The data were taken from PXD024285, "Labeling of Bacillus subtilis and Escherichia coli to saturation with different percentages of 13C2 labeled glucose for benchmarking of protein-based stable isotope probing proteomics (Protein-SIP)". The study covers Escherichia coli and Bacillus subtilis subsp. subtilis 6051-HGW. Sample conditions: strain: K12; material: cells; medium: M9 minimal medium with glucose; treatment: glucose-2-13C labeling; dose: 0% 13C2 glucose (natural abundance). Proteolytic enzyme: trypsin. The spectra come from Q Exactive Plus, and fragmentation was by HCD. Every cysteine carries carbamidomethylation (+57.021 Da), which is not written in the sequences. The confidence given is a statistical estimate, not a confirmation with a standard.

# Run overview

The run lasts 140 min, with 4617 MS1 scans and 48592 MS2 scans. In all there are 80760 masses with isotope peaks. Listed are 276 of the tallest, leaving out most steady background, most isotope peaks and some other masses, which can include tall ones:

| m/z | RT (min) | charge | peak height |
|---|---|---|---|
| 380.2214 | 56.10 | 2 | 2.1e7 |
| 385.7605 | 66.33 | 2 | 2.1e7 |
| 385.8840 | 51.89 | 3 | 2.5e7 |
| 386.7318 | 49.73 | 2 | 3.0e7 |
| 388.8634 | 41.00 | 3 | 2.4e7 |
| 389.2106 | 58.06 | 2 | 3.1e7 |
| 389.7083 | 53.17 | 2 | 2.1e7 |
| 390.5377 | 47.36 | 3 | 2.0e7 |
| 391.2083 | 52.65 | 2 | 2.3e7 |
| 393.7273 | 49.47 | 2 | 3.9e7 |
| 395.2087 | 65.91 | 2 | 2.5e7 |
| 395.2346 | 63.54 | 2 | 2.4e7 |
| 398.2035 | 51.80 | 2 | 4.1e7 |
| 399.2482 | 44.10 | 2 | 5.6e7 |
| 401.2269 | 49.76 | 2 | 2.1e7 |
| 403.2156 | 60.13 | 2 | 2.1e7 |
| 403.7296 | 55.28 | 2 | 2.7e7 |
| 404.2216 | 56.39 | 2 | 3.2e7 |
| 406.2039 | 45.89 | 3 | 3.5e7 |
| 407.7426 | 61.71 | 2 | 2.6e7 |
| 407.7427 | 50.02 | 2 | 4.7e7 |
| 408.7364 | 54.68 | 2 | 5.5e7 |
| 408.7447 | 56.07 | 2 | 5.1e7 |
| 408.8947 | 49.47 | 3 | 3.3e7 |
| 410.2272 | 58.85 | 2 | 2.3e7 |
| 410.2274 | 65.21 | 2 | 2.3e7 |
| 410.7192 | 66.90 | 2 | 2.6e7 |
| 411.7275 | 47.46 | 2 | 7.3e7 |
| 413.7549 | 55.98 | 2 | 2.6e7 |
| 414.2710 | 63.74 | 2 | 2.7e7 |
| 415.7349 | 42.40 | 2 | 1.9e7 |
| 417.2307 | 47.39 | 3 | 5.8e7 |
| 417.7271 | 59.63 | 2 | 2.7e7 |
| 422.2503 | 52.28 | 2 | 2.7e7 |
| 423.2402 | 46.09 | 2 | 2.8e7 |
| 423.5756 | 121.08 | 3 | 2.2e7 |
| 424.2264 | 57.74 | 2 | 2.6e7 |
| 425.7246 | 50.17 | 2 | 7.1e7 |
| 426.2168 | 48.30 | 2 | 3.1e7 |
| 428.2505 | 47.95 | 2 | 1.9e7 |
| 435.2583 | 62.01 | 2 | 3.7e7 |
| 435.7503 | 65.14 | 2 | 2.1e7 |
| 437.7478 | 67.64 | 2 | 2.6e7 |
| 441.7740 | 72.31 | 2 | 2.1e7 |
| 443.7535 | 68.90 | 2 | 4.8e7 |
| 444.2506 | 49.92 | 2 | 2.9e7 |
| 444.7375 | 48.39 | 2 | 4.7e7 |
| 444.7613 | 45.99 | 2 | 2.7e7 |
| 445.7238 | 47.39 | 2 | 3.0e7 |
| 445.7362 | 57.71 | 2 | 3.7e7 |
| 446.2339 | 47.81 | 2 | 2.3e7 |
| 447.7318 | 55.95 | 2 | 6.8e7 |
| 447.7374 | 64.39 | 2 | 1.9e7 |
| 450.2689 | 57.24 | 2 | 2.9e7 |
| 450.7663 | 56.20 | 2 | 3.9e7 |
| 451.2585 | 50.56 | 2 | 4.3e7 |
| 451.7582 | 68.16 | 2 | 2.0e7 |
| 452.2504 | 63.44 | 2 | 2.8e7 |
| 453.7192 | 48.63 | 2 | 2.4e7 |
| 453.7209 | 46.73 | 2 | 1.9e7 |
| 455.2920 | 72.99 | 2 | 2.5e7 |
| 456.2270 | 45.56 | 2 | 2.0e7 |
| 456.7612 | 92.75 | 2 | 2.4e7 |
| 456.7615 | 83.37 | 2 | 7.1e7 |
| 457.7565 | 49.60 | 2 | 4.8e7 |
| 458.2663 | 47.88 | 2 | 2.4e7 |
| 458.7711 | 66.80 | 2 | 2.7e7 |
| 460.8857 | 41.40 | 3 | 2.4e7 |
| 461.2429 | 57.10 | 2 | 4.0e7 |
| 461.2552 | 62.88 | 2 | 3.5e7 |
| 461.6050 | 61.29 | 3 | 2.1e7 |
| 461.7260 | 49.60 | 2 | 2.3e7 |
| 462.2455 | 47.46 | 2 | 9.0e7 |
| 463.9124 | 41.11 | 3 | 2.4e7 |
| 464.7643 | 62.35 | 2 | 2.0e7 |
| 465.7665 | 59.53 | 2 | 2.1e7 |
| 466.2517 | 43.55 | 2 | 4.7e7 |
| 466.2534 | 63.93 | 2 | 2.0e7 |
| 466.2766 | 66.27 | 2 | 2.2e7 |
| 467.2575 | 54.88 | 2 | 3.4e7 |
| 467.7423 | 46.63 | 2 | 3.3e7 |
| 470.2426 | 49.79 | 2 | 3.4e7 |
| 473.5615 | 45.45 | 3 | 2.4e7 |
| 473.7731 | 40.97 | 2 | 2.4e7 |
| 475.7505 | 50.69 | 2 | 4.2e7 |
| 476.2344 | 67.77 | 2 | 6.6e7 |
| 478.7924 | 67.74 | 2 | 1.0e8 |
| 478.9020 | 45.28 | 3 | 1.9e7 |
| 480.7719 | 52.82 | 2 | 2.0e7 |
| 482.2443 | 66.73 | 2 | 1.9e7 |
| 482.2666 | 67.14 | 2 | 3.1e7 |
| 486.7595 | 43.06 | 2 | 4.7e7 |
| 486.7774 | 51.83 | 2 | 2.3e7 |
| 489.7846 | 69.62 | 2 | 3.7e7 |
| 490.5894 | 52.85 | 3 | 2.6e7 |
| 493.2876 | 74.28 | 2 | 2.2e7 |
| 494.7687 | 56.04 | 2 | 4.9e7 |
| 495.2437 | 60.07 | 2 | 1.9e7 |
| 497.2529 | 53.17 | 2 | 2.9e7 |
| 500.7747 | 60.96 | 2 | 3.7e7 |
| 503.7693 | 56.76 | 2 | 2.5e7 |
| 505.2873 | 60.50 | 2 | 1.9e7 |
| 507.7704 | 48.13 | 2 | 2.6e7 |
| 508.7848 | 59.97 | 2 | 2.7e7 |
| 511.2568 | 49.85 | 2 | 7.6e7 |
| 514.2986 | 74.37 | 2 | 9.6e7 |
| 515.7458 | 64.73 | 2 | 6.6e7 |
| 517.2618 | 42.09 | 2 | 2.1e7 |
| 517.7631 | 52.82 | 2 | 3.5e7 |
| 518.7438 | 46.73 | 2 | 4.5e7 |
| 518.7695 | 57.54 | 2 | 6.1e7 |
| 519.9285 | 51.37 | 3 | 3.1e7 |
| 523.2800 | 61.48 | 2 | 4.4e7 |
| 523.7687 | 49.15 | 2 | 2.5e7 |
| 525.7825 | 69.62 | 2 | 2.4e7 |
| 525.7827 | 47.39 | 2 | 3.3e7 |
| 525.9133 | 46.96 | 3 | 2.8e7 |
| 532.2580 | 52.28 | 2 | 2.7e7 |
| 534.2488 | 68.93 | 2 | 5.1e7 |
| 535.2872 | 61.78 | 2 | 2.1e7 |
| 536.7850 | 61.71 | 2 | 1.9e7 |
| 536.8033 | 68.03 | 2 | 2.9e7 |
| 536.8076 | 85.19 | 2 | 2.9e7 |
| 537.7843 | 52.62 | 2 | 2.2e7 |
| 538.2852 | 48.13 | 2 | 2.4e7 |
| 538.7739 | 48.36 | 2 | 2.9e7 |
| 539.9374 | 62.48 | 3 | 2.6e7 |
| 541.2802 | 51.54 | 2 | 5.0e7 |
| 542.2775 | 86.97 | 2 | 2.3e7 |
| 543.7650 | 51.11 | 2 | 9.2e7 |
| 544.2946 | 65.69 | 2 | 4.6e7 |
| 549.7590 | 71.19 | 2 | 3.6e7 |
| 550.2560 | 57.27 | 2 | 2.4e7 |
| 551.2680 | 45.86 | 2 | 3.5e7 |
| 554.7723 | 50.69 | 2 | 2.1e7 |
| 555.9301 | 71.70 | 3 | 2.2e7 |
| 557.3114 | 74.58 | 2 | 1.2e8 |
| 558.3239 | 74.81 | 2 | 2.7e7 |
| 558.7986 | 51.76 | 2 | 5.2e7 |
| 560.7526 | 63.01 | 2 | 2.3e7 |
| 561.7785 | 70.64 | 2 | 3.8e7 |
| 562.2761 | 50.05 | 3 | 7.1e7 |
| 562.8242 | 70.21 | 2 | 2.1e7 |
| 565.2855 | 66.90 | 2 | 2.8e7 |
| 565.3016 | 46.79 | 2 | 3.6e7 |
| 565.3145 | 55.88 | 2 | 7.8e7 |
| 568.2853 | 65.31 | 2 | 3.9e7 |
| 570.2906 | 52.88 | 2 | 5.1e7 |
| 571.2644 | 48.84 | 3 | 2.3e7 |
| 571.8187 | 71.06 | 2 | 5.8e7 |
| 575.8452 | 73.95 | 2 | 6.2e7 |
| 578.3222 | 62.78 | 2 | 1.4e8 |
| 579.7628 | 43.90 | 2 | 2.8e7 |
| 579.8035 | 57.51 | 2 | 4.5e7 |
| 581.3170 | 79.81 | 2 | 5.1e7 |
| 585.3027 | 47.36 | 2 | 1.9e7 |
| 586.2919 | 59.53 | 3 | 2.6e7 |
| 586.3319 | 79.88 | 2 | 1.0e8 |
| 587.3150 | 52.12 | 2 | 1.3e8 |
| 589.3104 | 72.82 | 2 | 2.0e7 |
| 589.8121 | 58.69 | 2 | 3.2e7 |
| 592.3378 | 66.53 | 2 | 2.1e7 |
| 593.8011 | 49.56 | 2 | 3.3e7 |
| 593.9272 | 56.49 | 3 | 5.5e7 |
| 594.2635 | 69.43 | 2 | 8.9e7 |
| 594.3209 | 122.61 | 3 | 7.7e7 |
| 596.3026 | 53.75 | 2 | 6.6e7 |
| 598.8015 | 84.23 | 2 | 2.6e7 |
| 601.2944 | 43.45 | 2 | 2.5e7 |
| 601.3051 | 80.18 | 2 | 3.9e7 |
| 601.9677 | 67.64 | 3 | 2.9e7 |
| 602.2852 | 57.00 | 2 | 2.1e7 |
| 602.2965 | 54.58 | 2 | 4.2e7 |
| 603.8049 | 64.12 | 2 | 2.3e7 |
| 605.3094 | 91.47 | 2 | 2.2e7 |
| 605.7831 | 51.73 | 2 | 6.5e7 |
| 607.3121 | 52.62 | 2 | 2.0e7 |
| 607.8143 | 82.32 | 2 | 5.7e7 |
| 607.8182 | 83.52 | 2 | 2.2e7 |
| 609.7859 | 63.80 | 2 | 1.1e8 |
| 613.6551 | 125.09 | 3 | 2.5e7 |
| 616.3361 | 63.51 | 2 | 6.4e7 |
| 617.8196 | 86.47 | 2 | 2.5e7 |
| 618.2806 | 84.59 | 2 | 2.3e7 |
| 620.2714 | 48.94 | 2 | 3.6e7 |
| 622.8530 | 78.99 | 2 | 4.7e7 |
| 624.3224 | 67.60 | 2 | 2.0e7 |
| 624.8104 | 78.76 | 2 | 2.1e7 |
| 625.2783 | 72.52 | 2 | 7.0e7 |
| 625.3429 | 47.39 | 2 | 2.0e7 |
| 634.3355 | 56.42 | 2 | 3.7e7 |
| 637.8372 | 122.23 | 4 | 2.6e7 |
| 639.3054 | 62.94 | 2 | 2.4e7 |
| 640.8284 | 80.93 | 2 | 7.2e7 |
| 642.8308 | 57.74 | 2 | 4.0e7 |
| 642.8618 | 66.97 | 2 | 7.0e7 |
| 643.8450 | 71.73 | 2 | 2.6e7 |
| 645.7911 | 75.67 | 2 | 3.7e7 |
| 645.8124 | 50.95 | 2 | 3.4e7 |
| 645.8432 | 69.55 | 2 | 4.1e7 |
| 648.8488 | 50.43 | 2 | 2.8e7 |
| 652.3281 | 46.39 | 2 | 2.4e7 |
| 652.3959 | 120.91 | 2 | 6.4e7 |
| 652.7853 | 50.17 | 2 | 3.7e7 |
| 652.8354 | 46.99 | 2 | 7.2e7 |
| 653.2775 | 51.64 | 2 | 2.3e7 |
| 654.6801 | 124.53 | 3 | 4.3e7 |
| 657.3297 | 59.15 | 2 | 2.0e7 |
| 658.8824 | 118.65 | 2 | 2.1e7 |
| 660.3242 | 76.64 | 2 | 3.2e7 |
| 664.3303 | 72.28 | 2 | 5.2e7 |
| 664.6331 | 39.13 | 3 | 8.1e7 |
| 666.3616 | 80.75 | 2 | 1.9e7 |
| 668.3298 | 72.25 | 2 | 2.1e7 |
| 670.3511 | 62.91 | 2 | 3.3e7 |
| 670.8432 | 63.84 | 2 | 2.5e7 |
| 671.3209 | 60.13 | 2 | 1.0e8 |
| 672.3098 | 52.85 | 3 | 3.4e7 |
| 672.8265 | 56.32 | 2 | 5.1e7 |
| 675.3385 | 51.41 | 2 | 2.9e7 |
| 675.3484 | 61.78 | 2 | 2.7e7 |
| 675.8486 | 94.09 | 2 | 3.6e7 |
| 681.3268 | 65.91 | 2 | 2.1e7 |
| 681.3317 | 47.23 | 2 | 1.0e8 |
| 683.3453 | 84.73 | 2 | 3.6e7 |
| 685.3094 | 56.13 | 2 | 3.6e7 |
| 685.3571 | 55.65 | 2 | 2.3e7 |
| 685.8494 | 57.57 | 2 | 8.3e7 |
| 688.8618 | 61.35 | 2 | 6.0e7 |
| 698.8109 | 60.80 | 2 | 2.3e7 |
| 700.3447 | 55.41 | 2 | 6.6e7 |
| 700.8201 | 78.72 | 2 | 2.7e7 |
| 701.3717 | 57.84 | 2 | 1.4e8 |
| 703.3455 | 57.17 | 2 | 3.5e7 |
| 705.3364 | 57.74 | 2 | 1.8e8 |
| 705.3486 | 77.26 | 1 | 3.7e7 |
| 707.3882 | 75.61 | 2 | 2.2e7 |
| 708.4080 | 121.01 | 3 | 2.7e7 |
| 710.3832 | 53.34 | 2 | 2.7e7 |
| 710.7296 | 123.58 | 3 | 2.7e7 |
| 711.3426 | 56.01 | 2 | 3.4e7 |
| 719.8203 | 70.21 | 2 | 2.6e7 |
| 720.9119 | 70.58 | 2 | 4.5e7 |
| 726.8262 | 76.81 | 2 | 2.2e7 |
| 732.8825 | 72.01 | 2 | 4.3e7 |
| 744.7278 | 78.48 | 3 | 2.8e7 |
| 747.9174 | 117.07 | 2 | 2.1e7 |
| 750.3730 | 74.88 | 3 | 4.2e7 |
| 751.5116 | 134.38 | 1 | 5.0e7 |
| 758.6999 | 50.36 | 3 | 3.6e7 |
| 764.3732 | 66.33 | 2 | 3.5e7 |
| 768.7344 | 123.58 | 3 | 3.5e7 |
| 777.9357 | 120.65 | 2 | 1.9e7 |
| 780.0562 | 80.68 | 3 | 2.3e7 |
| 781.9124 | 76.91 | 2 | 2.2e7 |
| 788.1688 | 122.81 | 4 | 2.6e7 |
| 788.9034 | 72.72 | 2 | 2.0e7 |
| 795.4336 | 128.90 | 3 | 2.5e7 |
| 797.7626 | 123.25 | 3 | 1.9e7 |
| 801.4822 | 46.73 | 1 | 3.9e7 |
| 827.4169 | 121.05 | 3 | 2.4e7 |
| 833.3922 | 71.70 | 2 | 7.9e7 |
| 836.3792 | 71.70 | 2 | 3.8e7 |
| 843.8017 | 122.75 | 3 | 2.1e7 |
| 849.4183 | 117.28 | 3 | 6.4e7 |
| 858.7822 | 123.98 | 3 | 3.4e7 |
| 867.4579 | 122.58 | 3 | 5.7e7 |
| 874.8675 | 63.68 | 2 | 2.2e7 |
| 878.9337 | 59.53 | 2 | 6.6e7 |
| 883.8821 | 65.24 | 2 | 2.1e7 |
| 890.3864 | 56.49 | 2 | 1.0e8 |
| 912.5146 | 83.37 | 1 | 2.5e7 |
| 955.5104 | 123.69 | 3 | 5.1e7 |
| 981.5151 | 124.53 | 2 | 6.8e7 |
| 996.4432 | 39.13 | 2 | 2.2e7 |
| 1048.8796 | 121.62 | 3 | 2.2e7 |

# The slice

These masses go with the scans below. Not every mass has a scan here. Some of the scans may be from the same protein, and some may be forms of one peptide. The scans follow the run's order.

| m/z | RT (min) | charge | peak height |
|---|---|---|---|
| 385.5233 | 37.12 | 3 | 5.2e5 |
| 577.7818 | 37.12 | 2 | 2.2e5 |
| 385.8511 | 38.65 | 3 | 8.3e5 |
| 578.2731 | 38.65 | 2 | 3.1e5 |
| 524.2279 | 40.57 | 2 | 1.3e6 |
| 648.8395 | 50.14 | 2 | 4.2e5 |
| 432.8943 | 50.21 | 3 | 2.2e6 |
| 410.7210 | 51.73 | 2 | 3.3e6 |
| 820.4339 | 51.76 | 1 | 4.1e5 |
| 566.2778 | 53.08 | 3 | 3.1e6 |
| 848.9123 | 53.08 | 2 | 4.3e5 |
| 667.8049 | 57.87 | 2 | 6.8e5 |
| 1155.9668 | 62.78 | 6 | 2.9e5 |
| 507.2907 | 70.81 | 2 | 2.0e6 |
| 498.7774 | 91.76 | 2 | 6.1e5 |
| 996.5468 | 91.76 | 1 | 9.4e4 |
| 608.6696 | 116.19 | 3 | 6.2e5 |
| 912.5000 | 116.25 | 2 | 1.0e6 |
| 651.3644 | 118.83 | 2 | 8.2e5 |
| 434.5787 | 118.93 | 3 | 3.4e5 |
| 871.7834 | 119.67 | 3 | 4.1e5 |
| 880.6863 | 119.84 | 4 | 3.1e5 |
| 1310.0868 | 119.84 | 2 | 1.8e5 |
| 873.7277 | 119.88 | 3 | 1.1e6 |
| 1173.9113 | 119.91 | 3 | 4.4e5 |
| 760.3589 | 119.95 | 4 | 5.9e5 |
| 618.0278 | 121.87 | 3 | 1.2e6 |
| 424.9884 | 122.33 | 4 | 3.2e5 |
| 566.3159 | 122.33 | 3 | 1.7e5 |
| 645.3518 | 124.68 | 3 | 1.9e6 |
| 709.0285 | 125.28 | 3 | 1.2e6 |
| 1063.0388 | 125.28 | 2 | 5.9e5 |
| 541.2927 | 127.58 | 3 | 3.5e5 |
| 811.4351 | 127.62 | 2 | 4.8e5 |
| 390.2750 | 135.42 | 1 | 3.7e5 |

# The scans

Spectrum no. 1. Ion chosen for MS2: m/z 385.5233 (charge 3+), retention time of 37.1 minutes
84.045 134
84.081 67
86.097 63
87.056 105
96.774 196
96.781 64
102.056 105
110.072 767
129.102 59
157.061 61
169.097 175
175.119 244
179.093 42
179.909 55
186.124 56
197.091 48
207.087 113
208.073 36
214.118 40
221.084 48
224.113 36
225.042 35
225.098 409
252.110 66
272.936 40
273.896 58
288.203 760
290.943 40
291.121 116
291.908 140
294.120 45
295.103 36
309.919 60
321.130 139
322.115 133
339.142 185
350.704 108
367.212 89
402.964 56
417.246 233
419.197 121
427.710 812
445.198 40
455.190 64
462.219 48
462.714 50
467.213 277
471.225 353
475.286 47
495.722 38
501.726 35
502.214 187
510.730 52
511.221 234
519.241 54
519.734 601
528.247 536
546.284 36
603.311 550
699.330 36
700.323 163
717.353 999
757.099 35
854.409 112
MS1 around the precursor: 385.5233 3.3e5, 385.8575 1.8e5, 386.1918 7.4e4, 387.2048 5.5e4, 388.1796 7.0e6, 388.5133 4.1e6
Labelled peaks: {"175.119": "y1+ +R", "288.203": "y2+ +L", "417.246": "y3+ +E", "546.284": "y4+ +E", "603.311": "y5+ +G", "717.353": "y6+ +N", "854.409": "y7+ +H", "427.710": "y7++", "471.225": "y8++ +S", "528.247": "y9++ +N", "214.118": "b2+ +VN", "700.323": "y6-NH3+", "419.197": "y7-NH3++", "462.219": "y8-H2O++", "462.714": "y8-NH3++", "519.241": "y9-H2O++", "519.734": "y9-NH3++", "197.091": "b2-NH3+", "186.124": "a2+", "207.087": "int SH-H2O", "224.113": "int HN-CO", "225.098": "int SH", "252.110": "int HN", "321.130": "int NSH-H2O", "339.142": "int NSH", "84.045": "imm(E-H2O)", "86.097": "imm(L/I)", "87.056": "imm(N)", "102.056": "imm(E)", "110.072": "imm(H)"}
First choice: VNSHNGEELR (very high)

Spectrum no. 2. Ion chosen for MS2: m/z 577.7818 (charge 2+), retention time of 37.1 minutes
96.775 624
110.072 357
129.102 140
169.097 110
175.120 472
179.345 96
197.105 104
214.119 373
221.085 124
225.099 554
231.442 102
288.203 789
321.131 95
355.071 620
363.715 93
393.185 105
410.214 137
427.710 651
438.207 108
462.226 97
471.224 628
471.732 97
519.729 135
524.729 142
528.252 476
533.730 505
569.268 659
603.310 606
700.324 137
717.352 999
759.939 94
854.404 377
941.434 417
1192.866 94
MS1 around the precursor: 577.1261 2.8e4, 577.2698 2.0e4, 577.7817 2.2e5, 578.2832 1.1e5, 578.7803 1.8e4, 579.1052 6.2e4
Same neutral mass as scan 1, at another charge and at about the same time. The peaks in common include that scan's y1+, y2+, y5+, y6+, y7+, y7++, y8++ and y9++.
Labelled peaks: {"175.120": "y1+ +R", "288.203": "y2+ +L", "603.310": "y5+ +GEE", "717.352": "y6+ +N", "854.404": "y7+ +H", "427.710": "y7++", "941.434": "y8+ +S", "471.224": "y8++", "528.252": "y9++ +N", "214.119": "b2+ +VN", "438.207": "b4+ +SH", "700.324": "y6-NH3+", "462.226": "y8-H2O++", "519.729": "y9-NH3++", "410.214": "a4+", "569.268": "precursor-NH3++", "197.105": "int SH-CO", "225.099": "int SH", "110.072": "imm(H)"}
First choice: VNSHNGEELR (very high)

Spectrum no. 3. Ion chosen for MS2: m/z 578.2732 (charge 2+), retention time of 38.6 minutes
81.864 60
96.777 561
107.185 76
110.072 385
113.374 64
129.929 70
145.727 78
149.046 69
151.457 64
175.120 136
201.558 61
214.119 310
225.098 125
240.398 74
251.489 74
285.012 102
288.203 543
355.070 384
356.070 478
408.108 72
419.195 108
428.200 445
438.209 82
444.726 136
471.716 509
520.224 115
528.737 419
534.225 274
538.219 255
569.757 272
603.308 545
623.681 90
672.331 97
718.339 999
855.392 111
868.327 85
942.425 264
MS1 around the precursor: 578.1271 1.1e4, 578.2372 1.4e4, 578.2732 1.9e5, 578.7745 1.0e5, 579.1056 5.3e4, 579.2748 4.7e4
Against scan 2, the neutral mass is about 0.98 Da heavier. Shared peaks include scan 2's b2+, b4+, y1+, y2+ and y5+. Moved by the same mass, divided by the ion's charge: that scan's y6+ to 718.339, y7+ to 855.392, y7++ to 428.200, y8+ to 942.425, y8++ to 471.716.
Labelled peaks: {"175.120": "y1+ +R", "288.203": "y2+ +L", "603.308": "y5+ +GEE", "718.339": "y6+ +N[Deamidated]", "855.392": "y7+ +H", "428.200": "y7++", "942.425": "y8+ +S", "471.716": "y8++", "528.737": "y9++ +N", "214.119": "b2+ +VN", "438.209": "b4+ +SH", "419.195": "y7-H2O++", "520.224": "y9-NH3++", "569.757": "precursor-NH3++", "225.098": "int SH", "110.072": "imm(H)"}
First choice: VNSHN[Deamidated]GEELR (very high)

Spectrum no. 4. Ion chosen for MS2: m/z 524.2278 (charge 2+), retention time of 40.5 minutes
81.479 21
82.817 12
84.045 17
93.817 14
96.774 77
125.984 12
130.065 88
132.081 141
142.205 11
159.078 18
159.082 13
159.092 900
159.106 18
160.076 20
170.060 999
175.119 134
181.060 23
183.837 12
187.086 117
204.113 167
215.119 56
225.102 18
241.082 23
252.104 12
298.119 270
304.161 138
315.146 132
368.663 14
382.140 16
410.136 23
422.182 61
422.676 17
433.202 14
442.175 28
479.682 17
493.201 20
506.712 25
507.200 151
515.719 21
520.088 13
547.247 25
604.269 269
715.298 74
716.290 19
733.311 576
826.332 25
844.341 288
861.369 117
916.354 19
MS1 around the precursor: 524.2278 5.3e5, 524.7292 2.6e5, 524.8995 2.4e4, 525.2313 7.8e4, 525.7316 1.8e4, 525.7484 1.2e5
Labelled peaks: {"175.119": "y1+ +R", "304.161": "y2+ +E", "433.202": "y3+ +E", "547.247": "y4+ +N", "604.269": "y5+ +G", "733.311": "y6+ +E", "861.369": "y7+ +Q", "315.146": "b2+ +WQ", "715.298": "y6-H2O+", "716.290": "y6-NH3+", "844.341": "y7-NH3+", "422.182": "y7-H2O++", "422.676": "y7-NH3++", "298.119": "b2-NH3+", "515.719": "precursor-NH3++", "84.045": "imm(E-H2O)", "159.092": "imm(W)"}
First choice: WQEGNEER (very high)

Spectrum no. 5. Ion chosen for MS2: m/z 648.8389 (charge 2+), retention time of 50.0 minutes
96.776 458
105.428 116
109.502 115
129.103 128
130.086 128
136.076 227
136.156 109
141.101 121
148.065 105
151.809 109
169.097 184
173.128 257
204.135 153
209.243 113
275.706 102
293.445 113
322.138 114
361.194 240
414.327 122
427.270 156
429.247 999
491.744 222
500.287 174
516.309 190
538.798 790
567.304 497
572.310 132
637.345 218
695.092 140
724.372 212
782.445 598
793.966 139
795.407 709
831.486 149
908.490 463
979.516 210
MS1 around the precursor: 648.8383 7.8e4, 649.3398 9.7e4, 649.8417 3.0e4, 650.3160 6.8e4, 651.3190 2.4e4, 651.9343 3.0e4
Labelled peaks: {"204.135": "y2+ +GK", "429.247": "y4+ +PQ", "500.287": "y5+ +A", "637.345": "y6+ +H", "724.372": "y7+ +S", "795.407": "y8+ +A", "908.490": "y9+ +L", "979.516": "y10+ +A", "538.798": "y11++ +P", "567.304": "y12++ +G", "129.103": "y1-H2O+", "130.086": "y1-NH3+", "141.101": "int PA-CO", "169.097": "int PA", "136.076": "imm(Y)"}
First choice: YGPALASHAPQGK (very high)

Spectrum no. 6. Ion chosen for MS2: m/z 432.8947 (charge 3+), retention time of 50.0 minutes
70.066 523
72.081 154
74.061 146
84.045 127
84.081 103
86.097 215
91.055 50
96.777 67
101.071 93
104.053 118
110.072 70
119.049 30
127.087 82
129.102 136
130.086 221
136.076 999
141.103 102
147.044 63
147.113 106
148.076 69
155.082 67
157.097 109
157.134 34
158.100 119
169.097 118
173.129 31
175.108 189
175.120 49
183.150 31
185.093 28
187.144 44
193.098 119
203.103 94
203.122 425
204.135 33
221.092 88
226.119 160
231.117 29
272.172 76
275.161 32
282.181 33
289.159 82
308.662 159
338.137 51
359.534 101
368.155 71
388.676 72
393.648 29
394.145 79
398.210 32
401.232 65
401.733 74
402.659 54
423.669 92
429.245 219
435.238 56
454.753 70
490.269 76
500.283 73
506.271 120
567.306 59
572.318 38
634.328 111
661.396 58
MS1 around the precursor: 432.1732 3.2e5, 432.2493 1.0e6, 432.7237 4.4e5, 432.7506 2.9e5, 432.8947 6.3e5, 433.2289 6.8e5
The same neutral mass as scan 5, at another charge and at about the same time. The peaks in common include scan 5's y2+, y4+, y5+ and y12++.
Labelled peaks: {"147.113": "y1+ +K", "74.061": "y1++", "204.135": "y2+ +G", "429.245": "y4+ +PQ", "500.283": "y5+ +A", "398.210": "y8++ +ASH", "454.753": "y9++ +L", "490.269": "y10++ +A", "359.534": "y11+++ +P", "567.306": "y12++ +G", "221.092": "b2+ +YG", "129.102": "y1-H2O+", "130.086": "y1-NH3+", "193.098": "a2+", "127.087": "int GP-CO", "141.103": "int PA-CO", "155.082": "int GP", "169.097": "int PA", "226.119": "int PQ", "282.181": "int PAL", "70.066": "imm(P)", "84.045": "imm(Q-NH3)", "84.081": "imm(K-NH3)", "86.097": "imm(L/I)", "101.071": "imm(Q)", "110.072": "imm(H)", "136.076": "imm(Y)"}
First choice: YGPALASHAPQGK (very high)

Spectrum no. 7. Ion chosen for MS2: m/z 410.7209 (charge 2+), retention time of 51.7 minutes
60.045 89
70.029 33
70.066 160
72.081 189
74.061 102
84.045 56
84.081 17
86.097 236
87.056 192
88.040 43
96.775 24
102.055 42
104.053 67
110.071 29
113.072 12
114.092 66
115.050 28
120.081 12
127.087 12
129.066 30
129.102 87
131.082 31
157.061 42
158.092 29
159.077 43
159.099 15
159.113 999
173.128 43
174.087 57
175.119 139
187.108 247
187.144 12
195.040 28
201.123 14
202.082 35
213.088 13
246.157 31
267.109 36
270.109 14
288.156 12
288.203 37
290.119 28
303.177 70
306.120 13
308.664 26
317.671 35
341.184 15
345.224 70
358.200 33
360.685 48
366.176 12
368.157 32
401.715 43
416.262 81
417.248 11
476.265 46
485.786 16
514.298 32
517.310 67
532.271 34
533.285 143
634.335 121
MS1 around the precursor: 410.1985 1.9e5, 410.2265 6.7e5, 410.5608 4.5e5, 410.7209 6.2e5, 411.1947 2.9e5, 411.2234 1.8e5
Labelled peaks: {"175.119": "y1+ +R", "246.157": "y2+ +A", "345.224": "y3+ +V", "476.265": "y4+ +M", "533.285": "y5+ +G", "634.335": "y6+ +T", "317.671": "y6++", "187.108": "b2+ +SV", "288.156": "b3+ +T", "158.092": "y1-NH3+", "308.664": "y6-H2O++", "358.200": "y7-H2O++", "60.045": "a1+", "159.113": "a2+", "401.715": "precursor-H2O++", "131.082": "int TG-CO", "159.077": "int TG", "173.128": "int VT-CO", "201.123": "int VT", "290.119": "int TGM", "72.081": "imm(V)", "74.061": "imm(T)", "104.053": "imm(M)"}
First choice: SVTGMVAR (very high)

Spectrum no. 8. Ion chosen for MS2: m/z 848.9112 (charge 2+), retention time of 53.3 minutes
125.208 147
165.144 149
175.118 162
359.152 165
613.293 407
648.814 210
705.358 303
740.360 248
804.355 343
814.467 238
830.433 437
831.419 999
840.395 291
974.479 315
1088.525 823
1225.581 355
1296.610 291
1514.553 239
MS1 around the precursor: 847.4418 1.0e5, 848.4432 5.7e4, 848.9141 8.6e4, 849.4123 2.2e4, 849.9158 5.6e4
Labelled peaks: {"175.118": "y1+ +R", "974.479": "y8+", "1088.525": "y9+ +N", "1225.581": "y10+ +H", "613.293": "y10++", "1296.610": "y11+ +A", "648.814": "y11++", "705.358": "y12++ +I", "840.395": "precursor-NH3++"}
First choice: ATDIAHNCGLQQVNR (very high)

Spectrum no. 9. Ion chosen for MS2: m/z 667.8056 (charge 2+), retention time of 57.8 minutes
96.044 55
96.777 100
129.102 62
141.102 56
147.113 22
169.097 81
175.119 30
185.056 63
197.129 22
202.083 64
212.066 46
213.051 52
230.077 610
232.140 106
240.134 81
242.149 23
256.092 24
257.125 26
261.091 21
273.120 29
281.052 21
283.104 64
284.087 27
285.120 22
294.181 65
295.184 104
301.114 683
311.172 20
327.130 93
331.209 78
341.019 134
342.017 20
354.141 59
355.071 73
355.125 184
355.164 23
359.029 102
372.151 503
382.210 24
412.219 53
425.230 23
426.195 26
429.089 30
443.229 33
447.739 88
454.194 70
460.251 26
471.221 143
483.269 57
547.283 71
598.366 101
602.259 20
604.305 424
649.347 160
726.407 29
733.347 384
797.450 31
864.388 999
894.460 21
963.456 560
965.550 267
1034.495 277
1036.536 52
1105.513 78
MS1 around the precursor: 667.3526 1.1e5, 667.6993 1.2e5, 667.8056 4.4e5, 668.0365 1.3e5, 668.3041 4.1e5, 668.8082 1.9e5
Labelled peaks: {"175.119": "y1+ +R", "232.140": "y2+ +G", "331.209": "y3+ +V", "460.251": "y4+ +E", "547.283": "y5+ +S", "604.305": "y6+ +G", "733.347": "y7+ +E", "864.388": "y8+ +M", "963.456": "y9+ +V", "1034.495": "y10+ +A", "230.077": "b2+ +DN", "301.114": "b3+ +A", "372.151": "b4+ +A", "471.221": "b5+ +V", "602.259": "b6+ +M", "443.229": "y4-NH3+", "212.066": "b2-H2O+", "213.051": "b2-NH3+", "283.104": "b3-H2O+", "284.087": "b3-NH3+", "354.141": "b4-H2O+", "355.125": "b4-NH3+", "454.194": "b5-NH3+", "202.083": "a2+", "273.120": "a3+", "242.149": "int AAV", "257.125": "int NAA", "261.091": "int ME"}
First choice: DNAAVMEGSEVGR (very high)
Looks chimeric with: APAKESAPAAAAPAAQPALAAR (3+), giving b2+ 169.097, b3+ 240.134, y6+ 598.366, y10+ 965.550, b12+ 1036.536

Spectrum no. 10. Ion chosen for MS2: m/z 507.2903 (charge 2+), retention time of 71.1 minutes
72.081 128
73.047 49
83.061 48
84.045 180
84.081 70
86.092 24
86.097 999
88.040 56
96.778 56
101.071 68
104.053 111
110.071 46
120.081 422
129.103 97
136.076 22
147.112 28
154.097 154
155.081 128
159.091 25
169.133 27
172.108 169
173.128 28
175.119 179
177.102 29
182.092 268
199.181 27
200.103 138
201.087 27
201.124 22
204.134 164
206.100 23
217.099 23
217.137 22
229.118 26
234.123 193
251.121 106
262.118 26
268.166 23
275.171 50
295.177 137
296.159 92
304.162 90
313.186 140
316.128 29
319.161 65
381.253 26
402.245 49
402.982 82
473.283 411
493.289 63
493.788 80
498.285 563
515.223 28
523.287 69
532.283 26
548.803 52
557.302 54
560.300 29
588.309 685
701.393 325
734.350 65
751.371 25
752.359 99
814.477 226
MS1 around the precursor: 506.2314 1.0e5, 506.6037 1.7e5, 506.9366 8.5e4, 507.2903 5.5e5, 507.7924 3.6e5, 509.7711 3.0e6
Labelled peaks: {"175.119": "y1+ +R", "402.245": "y3+ +NL", "473.283": "y4+ +A", "588.309": "y5+ +D", "701.393": "y6+ +I", "814.477": "y7+ +L", "200.103": "b2+ +QA", "313.186": "b3+ +L", "182.092": "b2-H2O+", "295.177": "b3-H2O+", "296.159": "b3-NH3+", "523.287": "b5-H2O+", "101.071": "a1+", "172.108": "a2+", "498.285": "precursor-H2O++", "201.124": "int ID-CO", "229.118": "int ID", "84.045": "imm(Q-NH3)", "86.097": "imm(L/I)", "88.040": "imm(D)"}
First choice: QALIDANLR (very high)

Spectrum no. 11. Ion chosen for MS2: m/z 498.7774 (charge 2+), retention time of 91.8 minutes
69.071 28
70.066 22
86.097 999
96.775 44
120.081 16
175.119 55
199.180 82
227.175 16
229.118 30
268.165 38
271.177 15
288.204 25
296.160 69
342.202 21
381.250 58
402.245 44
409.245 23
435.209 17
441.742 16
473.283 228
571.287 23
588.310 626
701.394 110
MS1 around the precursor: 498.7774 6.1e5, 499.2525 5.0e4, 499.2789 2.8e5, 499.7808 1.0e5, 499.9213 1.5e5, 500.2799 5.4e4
Relative to scan 10, the neutral mass is about 17.03 Da lighter. Shared peaks include scan 10's y1+, y3+, y4+, y5+ and y6+. Shifted by that mass: scan 10's b3+ to 296.160.
Labelled peaks: {"175.119": "y1+ +R", "288.204": "y2+ +L", "402.245": "y3+ +N", "473.283": "y4+ +A", "588.310": "y5+ +D", "701.394": "y6+ +I", "296.160": "b3+ +[Gln->pyro-Glu]-QAL", "409.245": "b4+ +I", "271.177": "y2-NH3+", "571.287": "y5-NH3+", "268.165": "a3+", "381.250": "a4+", "199.180": "int LI-CO", "227.175": "int LI", "229.118": "int ID", "342.202": "int LID", "86.097": "imm(L/I)"}
First choice: [Gln->pyro-Glu]-QALIDANLR (very high)

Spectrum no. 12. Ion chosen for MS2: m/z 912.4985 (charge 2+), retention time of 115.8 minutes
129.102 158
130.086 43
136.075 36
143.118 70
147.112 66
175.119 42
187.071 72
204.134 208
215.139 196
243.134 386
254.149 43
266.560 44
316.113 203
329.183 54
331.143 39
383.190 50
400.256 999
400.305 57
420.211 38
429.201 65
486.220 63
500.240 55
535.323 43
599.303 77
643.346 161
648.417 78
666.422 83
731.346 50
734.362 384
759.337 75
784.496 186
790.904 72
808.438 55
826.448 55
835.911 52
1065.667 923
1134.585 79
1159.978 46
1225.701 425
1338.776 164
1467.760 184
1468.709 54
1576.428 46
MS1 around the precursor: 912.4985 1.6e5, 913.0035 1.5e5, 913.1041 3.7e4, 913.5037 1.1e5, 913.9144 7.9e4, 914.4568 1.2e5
Labelled peaks: {"147.112": "y1+ +K", "204.134": "y2+ +G", "400.256": "y4+ +PV", "784.496": "y8+", "1065.667": "y11+ +PAL", "1225.701": "y12+ +C", "1338.776": "y13+ +L", "486.220": "b5+", "599.303": "b6+ +L", "759.337": "b7+ +C", "129.102": "y1-H2O+", "130.086": "y1-NH3+", "143.118": "a2+", "187.071": "int GE", "215.139": "int LT", "243.134": "int EL", "254.149": "int PVG", "316.113": "int GEE", "429.201": "int GEEL"}
First choice: AVGEELCPALGLTIPVGK (high)

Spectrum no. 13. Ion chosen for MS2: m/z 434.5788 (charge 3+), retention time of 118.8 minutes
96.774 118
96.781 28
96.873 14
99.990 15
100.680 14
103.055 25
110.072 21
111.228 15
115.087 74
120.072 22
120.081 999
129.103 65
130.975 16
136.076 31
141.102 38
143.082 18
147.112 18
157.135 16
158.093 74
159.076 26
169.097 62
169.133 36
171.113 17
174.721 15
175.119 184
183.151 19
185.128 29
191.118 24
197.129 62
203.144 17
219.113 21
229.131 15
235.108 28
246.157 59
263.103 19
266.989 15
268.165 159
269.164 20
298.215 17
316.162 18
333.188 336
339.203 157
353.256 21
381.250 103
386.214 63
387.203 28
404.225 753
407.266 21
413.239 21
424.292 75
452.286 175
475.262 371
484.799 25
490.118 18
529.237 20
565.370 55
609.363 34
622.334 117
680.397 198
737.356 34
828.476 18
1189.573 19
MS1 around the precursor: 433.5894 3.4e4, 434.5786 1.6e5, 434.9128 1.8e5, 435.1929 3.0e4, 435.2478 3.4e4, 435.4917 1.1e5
Labelled peaks: {"175.119": "y1+ +R", "246.157": "y2+ +A", "333.188": "y3+ +S", "404.225": "y4+ +A", "475.262": "y5+ +A", "622.334": "y6+ +F", "737.356": "y7+ +D", "169.097": "b2+ +AP", "268.165": "b3+ +V", "339.203": "b4+ +A", "452.286": "b5+ +L", "565.370": "b6+ +L", "680.397": "b7+ +D", "158.093": "y1-NH3+", "229.131": "y2-NH3+", "316.162": "y3-NH3+", "386.214": "y4-H2O+", "387.203": "y4-NH3+", "141.102": "a2+", "424.292": "a5+", "115.087": "int AA-CO", "143.082": "int AA", "157.135": "int AL-CO", "159.076": "int AS", "169.133": "int PV-CO", "171.113": "int VA", "185.128": "int AL", "191.118": "int FA-CO", "197.129": "int PV", "219.113": "int FA", "235.108": "int DF-CO", "263.103": "int DF", "298.215": "int ALL", "381.250": "int PVAL", "413.239": "int ALLD", "609.363": "int PVALLD", "120.081": "imm(F)"}
First choice: APVALLDFAASAR (very high)

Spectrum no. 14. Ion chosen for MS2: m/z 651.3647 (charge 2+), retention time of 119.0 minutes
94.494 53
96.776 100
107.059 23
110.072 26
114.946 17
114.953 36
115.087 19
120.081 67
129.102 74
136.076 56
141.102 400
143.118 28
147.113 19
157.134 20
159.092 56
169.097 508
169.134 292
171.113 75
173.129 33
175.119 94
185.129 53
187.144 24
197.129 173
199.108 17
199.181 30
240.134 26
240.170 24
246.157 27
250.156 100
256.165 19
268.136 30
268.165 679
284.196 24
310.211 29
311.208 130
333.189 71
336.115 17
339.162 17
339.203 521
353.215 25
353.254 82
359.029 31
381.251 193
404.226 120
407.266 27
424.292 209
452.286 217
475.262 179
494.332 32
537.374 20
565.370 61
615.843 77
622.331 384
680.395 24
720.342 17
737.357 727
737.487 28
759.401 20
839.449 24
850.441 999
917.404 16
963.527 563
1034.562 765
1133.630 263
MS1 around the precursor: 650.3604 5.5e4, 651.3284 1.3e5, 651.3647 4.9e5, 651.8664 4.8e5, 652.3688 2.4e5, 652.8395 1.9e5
The same neutral mass as scan 13, at another charge and at about the same time. Recurring here: that scan's b7+, y1+, y2+, y3+, y4+, y5+, y6+ and y7+.
Labelled peaks: {"175.119": "y1+ +R", "246.157": "y2+ +A", "333.189": "y3+ +S", "404.226": "y4+ +A", "475.262": "y5+ +A", "622.331": "y6+ +F", "737.357": "y7+ +D", "850.441": "y8+ +L", "963.527": "y9+ +L", "1034.562": "y10+ +A", "1133.630": "y11+ +V", "615.843": "y12++ +P", "169.097": "b2+ +AP", "268.165": "b3+ +V", "339.203": "b4+ +A", "452.286": "b5+ +L", "565.370": "b6+ +L", "680.395": "b7+ +D", "250.156": "b3-H2O+", "141.102": "a2+", "240.170": "a3+", "311.208": "a4+", "424.292": "a5+", "537.374": "a6+", "143.118": "int VA-CO", "157.134": "int AL-CO", "169.134": "int PV-CO", "171.113": "int VA", "185.129": "int AL", "197.129": "int PV", "284.196": "int VAL", "381.251": "int PVAL", "494.332": "int PVALL", "120.081": "imm(F)"}
First choice: APVALLDFAASAR (very high)

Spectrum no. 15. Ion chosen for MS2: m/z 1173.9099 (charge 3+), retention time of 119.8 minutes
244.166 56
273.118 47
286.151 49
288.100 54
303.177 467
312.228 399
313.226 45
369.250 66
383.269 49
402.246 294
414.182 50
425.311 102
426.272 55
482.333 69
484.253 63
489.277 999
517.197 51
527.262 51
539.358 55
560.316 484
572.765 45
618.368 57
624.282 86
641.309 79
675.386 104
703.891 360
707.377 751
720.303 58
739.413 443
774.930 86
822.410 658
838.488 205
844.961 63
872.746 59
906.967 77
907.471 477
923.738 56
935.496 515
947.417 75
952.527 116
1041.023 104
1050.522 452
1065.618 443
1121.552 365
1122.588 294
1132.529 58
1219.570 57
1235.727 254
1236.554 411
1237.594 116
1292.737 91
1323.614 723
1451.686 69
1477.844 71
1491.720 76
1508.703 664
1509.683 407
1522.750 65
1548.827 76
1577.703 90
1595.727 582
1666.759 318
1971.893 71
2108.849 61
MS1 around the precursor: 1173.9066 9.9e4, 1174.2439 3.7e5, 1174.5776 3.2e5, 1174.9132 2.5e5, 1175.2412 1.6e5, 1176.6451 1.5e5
Labelled peaks: {"303.177": "y2+ +QR", "402.246": "y3+ +V", "489.277": "y4+ +S", "560.316": "y5+ +A", "707.377": "y6+ +F", "822.410": "y7+ +D", "935.496": "y8+ +L", "1050.522": "y9+ +D", "1121.552": "y10+ +A", "1323.614": "y12+ +SD", "1451.686": "y13+ +Q", "1508.703": "y14+ +G", "1595.727": "y15+ +S", "1666.759": "y16+ +A", "1971.893": "y19+ +SSM", "312.228": "b3+ +LVV", "425.311": "b4+ +L", "482.333": "b5+ +G", "539.358": "b6+ +G", "838.488": "b9+ +PAM", "952.527": "b10+ +N", "1065.618": "b11+ +I", "1235.727": "b13+ +GL", "1292.737": "b14+ +G", "286.151": "y2-NH3+", "1219.570": "y11-NH3+", "1577.703": "y15-H2O+", "273.118": "int SGQ", "369.250": "int VVLG", "414.182": "int PAMN", "527.262": "int PAMNI"}
First choice: LVVLGGPAMNIGLGGGAASSMASGQSDADLDFASVQR (very high)

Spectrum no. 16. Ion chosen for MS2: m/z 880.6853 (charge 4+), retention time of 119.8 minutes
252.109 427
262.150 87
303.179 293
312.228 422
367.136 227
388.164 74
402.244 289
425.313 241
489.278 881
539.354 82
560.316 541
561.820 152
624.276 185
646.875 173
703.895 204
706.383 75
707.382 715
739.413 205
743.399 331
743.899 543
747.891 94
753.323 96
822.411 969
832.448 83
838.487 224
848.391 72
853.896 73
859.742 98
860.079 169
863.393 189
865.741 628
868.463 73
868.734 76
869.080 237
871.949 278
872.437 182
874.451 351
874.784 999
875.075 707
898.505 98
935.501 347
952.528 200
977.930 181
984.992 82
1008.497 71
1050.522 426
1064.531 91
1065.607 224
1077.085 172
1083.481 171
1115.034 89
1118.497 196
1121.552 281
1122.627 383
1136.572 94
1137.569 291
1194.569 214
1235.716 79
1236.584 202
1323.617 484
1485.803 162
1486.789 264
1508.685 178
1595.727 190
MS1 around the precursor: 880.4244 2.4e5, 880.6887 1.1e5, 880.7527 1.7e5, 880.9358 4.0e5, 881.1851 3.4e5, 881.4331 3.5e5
Same neutral mass as scan 15, at another charge and at about the same time. The peaks in common include scan 15's y6+, y7+, y8+, y9+, y10+, y12+, y14+ and y15+.
Labelled peaks: {"303.179": "y2+ +QR", "402.244": "y3+ +V", "489.278": "y4+ +S", "560.316": "y5+ +A", "707.382": "y6+ +F", "822.411": "y7+ +D", "935.501": "y8+ +L", "1050.522": "y9+ +D", "1121.552": "y10+ +A", "1236.584": "y11+ +D", "1323.617": "y12+ +S", "1508.685": "y14+ +GQ", "1595.727": "y15+ +S", "312.228": "b3+ +LVV", "425.313": "b4+ +L", "539.354": "b6+ +GG", "838.487": "b9+ +PAM", "952.528": "b10+ +N", "1065.607": "b11+ +I", "1122.627": "b12+ +G", "1235.716": "b13+ +L", "977.930": "y19-NH3++"}
First choice: LVVLGGPAMNIGLGGGAASSMASGQSDADLDFASVQR (very high)

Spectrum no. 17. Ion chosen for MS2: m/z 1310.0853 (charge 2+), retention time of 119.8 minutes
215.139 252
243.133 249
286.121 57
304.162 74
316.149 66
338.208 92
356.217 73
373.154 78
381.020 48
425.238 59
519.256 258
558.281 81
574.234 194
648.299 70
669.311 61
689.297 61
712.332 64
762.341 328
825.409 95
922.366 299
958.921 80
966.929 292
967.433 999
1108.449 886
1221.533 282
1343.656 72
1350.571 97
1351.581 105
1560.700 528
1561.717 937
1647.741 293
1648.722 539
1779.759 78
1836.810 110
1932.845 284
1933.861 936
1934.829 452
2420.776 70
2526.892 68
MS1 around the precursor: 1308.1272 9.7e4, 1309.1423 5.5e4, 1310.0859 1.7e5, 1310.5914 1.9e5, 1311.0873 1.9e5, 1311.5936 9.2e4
Labelled peaks: {"304.162": "y2+ +ER", "519.256": "y4+ +SQ", "648.299": "y5+ +E", "762.341": "y6+ +N", "922.366": "y7+ +C", "1108.449": "y8+ +W", "1221.533": "y9+ +I", "1350.571": "y10+ +E", "1560.700": "y12+ +PL", "1647.741": "y13+ +S", "1932.845": "y16+ +PGM", "966.929": "y16++", "243.133": "b2+ +EI", "356.217": "b3+ +L", "558.281": "b5+ +SD", "338.208": "b3-H2O+", "425.238": "b4-H2O+", "669.311": "b6-H2O+", "215.139": "a2+", "286.121": "int PGM", "316.149": "int LSD", "373.154": "int PGMS", "1351.581": "y10+ iso1"}
First choice: EILSDEPGMSPLEIWCNESQER (very high)

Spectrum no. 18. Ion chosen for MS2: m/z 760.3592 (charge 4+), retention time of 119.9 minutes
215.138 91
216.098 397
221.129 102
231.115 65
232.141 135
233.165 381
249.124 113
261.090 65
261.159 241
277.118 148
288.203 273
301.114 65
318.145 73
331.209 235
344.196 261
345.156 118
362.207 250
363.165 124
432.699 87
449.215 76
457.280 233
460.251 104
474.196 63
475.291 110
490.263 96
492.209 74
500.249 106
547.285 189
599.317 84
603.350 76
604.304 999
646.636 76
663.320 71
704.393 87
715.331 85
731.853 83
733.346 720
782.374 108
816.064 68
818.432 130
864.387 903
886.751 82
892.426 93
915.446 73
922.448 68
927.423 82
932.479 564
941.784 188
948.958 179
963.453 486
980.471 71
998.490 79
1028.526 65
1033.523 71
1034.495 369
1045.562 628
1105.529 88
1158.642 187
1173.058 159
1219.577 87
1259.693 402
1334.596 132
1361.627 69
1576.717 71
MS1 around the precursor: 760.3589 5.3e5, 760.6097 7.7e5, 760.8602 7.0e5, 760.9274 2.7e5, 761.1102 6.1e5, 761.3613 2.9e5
Compared with scan 9, the neutral mass is about 1703.81 Da heavier. Recurring here: scan 9's y3+, y4+, y5+, y6+, y7+, y8+, y9+ and y10+.
Labelled peaks: {"232.141": "y2+ +GR", "331.209": "y3+ +V", "460.251": "y4+ +E", "547.285": "y5+ +S", "604.304": "y6+ +G", "733.346": "y7+ +E", "864.387": "y8+ +M", "432.699": "y8++", "963.453": "y9+ +V", "1034.495": "y10+ +A", "1105.529": "y11+ +A", "1219.577": "y12+ +N", "1334.596": "y13+ +D", "731.853": "y14++ +K", "892.426": "y17++ +SAY", "948.958": "y18++ +L", "998.490": "y19++ +V", "1173.058": "y22++ +PDH", "782.374": "y22+++", "816.064": "y23+++ +T", "941.784": "y26+++ +FET", "216.098": "b2+ +NT", "363.165": "b3+ +F", "492.209": "b4+ +E", "1576.717": "b14+", "715.331": "y7-H2O+", "345.156": "b3-H2O+", "474.196": "b4-H2O+", "221.129": "int TF-CO", "231.115": "int VM", "249.124": "int TF", "261.090": "int ME", "277.118": "int FE", "301.114": "int DNA", "449.215": "int PDHV"}
First choice: NTFETTPDHVLSAYKDNAAVMEGSEVGR (very high)
Looks chimeric with: FITIINNTLSDIR (2+), giving b2+ 261.159, y2+ 288.203, b3+ 362.207, b4+ 475.291, y4+ 490.263, y5+ 603.350, y6+ 704.393, y7+ 818.432, y8+ 932.479, y9+ 1045.562, y10+ 1158.642, y11+ 1259.693

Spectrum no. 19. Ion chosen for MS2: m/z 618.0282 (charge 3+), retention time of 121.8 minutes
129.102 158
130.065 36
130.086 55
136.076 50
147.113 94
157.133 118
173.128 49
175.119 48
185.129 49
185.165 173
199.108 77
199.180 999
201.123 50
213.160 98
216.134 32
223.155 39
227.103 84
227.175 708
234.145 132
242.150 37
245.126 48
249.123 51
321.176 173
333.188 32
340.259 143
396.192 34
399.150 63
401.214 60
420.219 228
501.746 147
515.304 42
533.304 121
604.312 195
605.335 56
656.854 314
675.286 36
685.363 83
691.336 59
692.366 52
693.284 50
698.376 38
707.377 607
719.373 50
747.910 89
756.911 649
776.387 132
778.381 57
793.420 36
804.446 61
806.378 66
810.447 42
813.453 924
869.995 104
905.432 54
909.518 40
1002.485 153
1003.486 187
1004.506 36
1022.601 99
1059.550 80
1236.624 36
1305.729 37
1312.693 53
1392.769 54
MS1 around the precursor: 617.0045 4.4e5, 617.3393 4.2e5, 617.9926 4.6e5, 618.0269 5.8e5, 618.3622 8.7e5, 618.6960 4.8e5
Labelled peaks: {"147.113": "y1+ +K", "234.145": "y2+ +S", "321.176": "y3+ +S", "604.312": "y5+ +PW", "691.336": "y6+ +S", "1059.550": "y10+", "1312.693": "y12+ +PR", "656.854": "y12++", "707.377": "y13++ +T", "756.911": "y14++ +V", "813.453": "y15++ +L", "869.995": "y16++ +L", "227.175": "b2+ +LL", "340.259": "b3+ +L", "129.102": "y1-H2O+", "130.086": "y1-NH3+", "216.134": "y2-H2O+", "245.126": "y4-H2O++", "698.376": "y13-H2O++", "747.910": "y14-H2O++", "804.446": "y15-H2O++", "199.180": "a2+", "173.128": "int VT-CO", "185.165": "int LV-CO", "199.108": "int TP", "201.123": "int VT", "213.160": "int LV"}
First choice: LLLVTPRPGTISPWSSK (very high)
Looks chimeric with: RGNDYSILNTVSENLTYKPER (4+), giving y1+ 175.119, y3+ 401.214, y5+ 692.366, y6+ 793.420, b7+ 806.378, y10+ 1236.624

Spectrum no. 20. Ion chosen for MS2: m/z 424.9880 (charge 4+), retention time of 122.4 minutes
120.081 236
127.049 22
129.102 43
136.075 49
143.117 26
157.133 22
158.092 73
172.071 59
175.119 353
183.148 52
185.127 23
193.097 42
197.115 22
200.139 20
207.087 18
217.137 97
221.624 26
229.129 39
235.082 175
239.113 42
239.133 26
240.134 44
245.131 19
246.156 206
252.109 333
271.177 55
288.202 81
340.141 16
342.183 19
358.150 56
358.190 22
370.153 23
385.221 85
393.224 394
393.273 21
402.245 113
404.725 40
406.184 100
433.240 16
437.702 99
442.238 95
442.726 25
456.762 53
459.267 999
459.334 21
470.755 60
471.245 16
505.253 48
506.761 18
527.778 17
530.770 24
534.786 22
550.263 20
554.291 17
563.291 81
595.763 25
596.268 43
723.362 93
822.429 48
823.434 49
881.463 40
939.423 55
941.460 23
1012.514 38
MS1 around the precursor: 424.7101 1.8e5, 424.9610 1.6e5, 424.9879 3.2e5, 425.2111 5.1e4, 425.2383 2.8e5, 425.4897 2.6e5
Labelled peaks: {"175.119": "y1+ +R", "288.202": "y2+ +I", "402.245": "y3+ +N", "459.267": "y4+ +G", "358.150": "b3+ +GYH", "470.755": "b8++", "534.786": "b10++ +AG", "563.291": "b11++ +G", "158.092": "y1-NH3+", "271.177": "y2-NH3+", "385.221": "y3-NH3+", "442.238": "y4-NH3+", "221.624": "y4-NH3++", "340.141": "b3-H2O+", "554.291": "b11-H2O++", "193.097": "a2+", "157.133": "int LA-CO", "172.071": "int GN", "185.127": "int LA", "217.137": "int IM-CO", "245.131": "int IM", "342.183": "int PIM", "136.075": "imm(Y)"}
First choice: GYHKPIMLAGGIGNIR (very high)

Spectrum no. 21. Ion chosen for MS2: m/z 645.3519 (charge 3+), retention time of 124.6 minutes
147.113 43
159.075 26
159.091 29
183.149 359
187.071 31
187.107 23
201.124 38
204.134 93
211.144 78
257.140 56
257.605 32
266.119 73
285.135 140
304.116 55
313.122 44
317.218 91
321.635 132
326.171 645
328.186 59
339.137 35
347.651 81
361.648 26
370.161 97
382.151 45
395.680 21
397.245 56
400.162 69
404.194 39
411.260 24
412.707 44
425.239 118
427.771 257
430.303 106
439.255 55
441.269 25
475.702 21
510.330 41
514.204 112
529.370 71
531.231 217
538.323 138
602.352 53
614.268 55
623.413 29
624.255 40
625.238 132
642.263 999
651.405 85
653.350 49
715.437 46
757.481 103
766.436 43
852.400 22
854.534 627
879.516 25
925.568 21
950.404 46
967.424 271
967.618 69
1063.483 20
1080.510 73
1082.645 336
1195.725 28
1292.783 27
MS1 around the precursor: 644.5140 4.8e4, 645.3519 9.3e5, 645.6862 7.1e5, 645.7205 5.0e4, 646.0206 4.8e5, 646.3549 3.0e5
Labelled peaks: {"147.113": "y1+ +K", "204.134": "y2+ +G", "317.218": "y3+ +L", "430.303": "y4+ +L", "529.370": "y5+ +V", "757.481": "y7+ +LD", "854.534": "y8+ +P", "427.771": "y8++", "967.618": "y9+ +L", "1082.645": "y10+ +D", "1195.725": "y11+ +I", "1292.783": "y12+ +P", "285.135": "b2+ +HF", "400.162": "b3+ +D", "514.204": "b4+ +N", "257.605": "b4++", "642.263": "b5+ +Q", "321.635": "b5++", "370.161": "b6++ +P", "852.400": "b7+ +I", "967.424": "b8+ +D", "1080.510": "b9+ +L", "187.107": "y2-NH3+", "382.151": "b3-H2O+", "624.255": "b5-H2O+", "625.238": "b5-NH3+", "313.122": "b5-NH3++", "361.648": "b6-NH3++", "950.404": "b8-NH3+", "475.702": "b8-NH3++", "1063.483": "b9-NH3+", "257.140": "a2+", "614.268": "a5+", "183.149": "int PI-CO", "211.144": "int PI", "326.171": "int PID", "328.186": "int LDV", "425.239": "int PLDV", "439.255": "int PIDL", "441.269": "int LDVL", "538.323": "int PLDVL", "651.405": "int PLDVLL"}
First choice: HFDNQPIDLPLDVLLGK (very high)

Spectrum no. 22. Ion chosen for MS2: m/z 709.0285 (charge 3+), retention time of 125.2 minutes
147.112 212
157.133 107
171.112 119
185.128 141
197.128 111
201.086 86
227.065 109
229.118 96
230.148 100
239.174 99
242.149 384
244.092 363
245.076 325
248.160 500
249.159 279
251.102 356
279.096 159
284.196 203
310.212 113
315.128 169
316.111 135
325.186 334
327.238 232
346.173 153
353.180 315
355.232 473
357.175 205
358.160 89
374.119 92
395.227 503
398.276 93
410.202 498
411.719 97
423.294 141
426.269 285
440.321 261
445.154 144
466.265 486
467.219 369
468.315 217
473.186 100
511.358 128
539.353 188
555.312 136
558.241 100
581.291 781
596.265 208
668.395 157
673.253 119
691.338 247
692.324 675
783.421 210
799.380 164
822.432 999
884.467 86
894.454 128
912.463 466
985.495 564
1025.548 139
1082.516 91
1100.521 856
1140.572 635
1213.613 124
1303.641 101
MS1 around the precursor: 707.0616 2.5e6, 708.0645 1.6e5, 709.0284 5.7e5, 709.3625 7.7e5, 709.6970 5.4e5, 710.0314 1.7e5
Labelled peaks: {"147.112": "y1+ +K", "248.160": "y2+ +T", "395.227": "y3+ +F", "466.265": "y4+ +A", "581.291": "y5+ +D", "822.432": "y7+ +LQ", "411.719": "y7++", "985.495": "y8+ +Y", "1100.521": "y9+ +D", "1213.613": "y10+ +I", "171.112": "b2+ +LG", "284.196": "b3+ +L", "355.232": "b4+ +A", "468.315": "b5+ +L", "539.353": "b6+ +A", "668.395": "b7+ +E", "783.421": "b8+ +D", "912.463": "b9+ +E", "1025.548": "b10+ +I", "1140.572": "b11+ +D", "1303.641": "b12+ +Y", "230.148": "y2-H2O+", "691.338": "y6-H2O+", "692.324": "y6-NH3+", "346.173": "y6-H2O++", "1082.516": "y9-H2O+", "894.454": "b9-H2O+", "327.238": "a4+", "440.321": "a5+", "511.358": "a6+", "884.467": "a9+", "157.133": "int LA-CO", "185.128": "int LA", "201.086": "int AE", "227.065": "int ED-H2O", "229.118": "int ID", "242.149": "int LQ", "244.092": "int QD", "245.076": "int ED", "251.102": "int DY-CO", "279.096": "int DY", "315.128": "int QDA", "316.111": "int AED", "357.175": "int LQD", "358.160": "int DEI", "374.119": "int EDE", "445.154": "int AEDE", "473.186": "int DEID"}
First choice: LGLALAEDEIDYLQDAFTK (very high)

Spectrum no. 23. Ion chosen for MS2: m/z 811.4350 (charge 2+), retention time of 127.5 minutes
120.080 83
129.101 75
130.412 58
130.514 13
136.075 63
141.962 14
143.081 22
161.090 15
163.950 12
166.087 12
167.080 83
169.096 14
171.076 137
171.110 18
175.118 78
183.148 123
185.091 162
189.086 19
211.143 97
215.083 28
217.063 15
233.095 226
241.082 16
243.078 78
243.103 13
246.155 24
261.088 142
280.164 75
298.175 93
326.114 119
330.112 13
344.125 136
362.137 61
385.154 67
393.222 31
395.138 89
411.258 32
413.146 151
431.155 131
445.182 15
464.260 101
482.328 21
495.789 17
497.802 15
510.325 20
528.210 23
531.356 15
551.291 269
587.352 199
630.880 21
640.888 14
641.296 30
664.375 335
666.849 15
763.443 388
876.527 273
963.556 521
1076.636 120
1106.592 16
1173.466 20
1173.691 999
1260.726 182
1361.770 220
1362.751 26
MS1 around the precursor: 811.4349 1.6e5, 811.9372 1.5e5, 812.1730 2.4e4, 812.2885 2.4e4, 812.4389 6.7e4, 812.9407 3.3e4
Labelled peaks: {"175.118": "y1+ +R", "246.155": "y2+ +A", "393.222": "y3+ +F", "464.260": "y4+ +A", "551.291": "y5+ +S", "664.375": "y6+ +I", "763.443": "y7+ +V", "876.527": "y8+ +L", "963.556": "y9+ +S", "1076.636": "y10+ +L", "1173.691": "y11+ +P", "587.352": "y11++", "1260.726": "y12+ +S", "1361.770": "y13+ +T", "261.088": "b2+ +EM", "362.137": "b3+ +T", "243.078": "b2-H2O+", "344.125": "b3-H2O+", "431.155": "b4-H2O+", "528.210": "b5-H2O+", "641.296": "b6-H2O+", "233.095": "a2+", "161.090": "int TS-CO", "167.080": "int SP-H2O", "171.076": "int TS-H2O", "183.148": "int PL-CO", "185.091": "int SP", "189.086": "int TS", "211.143": "int PL", "280.164": "int SPL-H2O", "298.175": "int SPL", "411.258": "int PLSL", "510.325": "int PLSLV", "120.080": "imm(F)"}
First choice: EMTSPLSLVISAFAR (very high)

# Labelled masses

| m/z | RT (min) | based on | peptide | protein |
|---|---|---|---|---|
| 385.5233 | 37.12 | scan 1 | VNSHNGEELR | purL |
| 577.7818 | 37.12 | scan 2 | VNSHNGEELR | purL |
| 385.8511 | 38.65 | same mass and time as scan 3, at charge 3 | VNSHN[Deamidated]GEELR | purL |
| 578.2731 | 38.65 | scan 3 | VNSHN[Deamidated]GEELR | purL |
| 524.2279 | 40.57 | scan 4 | WQEGNEER | purL |
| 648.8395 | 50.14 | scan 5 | YGPALASHAPQGK | purL |
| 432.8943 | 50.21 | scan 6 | YGPALASHAPQGK | purL |
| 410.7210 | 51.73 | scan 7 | SVTGMVAR | purL |
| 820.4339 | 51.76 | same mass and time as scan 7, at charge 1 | SVTGMVAR | purL |
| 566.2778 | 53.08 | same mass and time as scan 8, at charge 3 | ATDIAHNCGLQQVNR | purL |
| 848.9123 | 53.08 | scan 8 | ATDIAHNCGLQQVNR | purL |
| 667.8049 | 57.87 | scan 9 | DNAAVMEGSEVGR | purL |
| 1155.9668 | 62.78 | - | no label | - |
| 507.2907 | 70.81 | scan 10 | QALIDANLR | purL |
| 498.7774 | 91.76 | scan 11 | [Gln->pyro-Glu]-QALIDANLR | purL |
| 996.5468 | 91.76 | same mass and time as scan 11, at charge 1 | [Gln->pyro-Glu]-QALIDANLR | purL |
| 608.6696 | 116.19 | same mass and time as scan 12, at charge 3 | AVGEELCPALGLTIPVGK | purL |
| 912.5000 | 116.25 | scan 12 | AVGEELCPALGLTIPVGK | purL |
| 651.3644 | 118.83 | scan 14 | APVALLDFAASAR | purL |
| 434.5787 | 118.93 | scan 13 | APVALLDFAASAR | purL |
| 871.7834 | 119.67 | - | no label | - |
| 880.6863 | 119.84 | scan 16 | LVVLGGPAMNIGLGGGAASSMASGQSDADLDFASVQR | purL |
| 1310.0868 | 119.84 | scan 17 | EILSDEPGMSPLEIWCNESQER | purL |
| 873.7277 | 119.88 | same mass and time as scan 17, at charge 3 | EILSDEPGMSPLEIWCNESQER | purL |
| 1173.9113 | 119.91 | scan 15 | LVVLGGPAMNIGLGGGAASSMASGQSDADLDFASVQR | purL |
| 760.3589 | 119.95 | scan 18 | NTFETTPDHVLSAYKDNAAVMEGSEVGR | purL |
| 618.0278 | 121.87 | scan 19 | LLLVTPRPGTISPWSSK | purL |
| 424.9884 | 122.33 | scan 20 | GYHKPIMLAGGIGNIR | purL |
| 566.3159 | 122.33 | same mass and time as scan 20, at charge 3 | GYHKPIMLAGGIGNIR | purL |
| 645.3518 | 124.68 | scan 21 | HFDNQPIDLPLDVLLGK | purL |
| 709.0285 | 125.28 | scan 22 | LGLALAEDEIDYLQDAFTK | purL |
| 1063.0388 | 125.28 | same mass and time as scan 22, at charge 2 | LGLALAEDEIDYLQDAFTK | purL |
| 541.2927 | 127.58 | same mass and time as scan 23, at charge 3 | EMTSPLSLVISAFAR | purL |
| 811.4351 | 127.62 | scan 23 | EMTSPLSLVISAFAR | purL |
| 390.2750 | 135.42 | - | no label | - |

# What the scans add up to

- Scans 1, 2, 3, 4, 5, 6, 7, 8, 9, 10, 11, 12, 13, 14, 15, 16, 17, 18, 19, 20, 21, 22 and 23: 17 peptides of Phosphoribosylformylglycinamidine synthase (purL, P15254). These scans cover residues 61-105, 169-196, 243-270, 396-421, 436-472, 529-550, 592-608, 659-666, 701-713, 759-776 and 785-807 of its 1295 residues.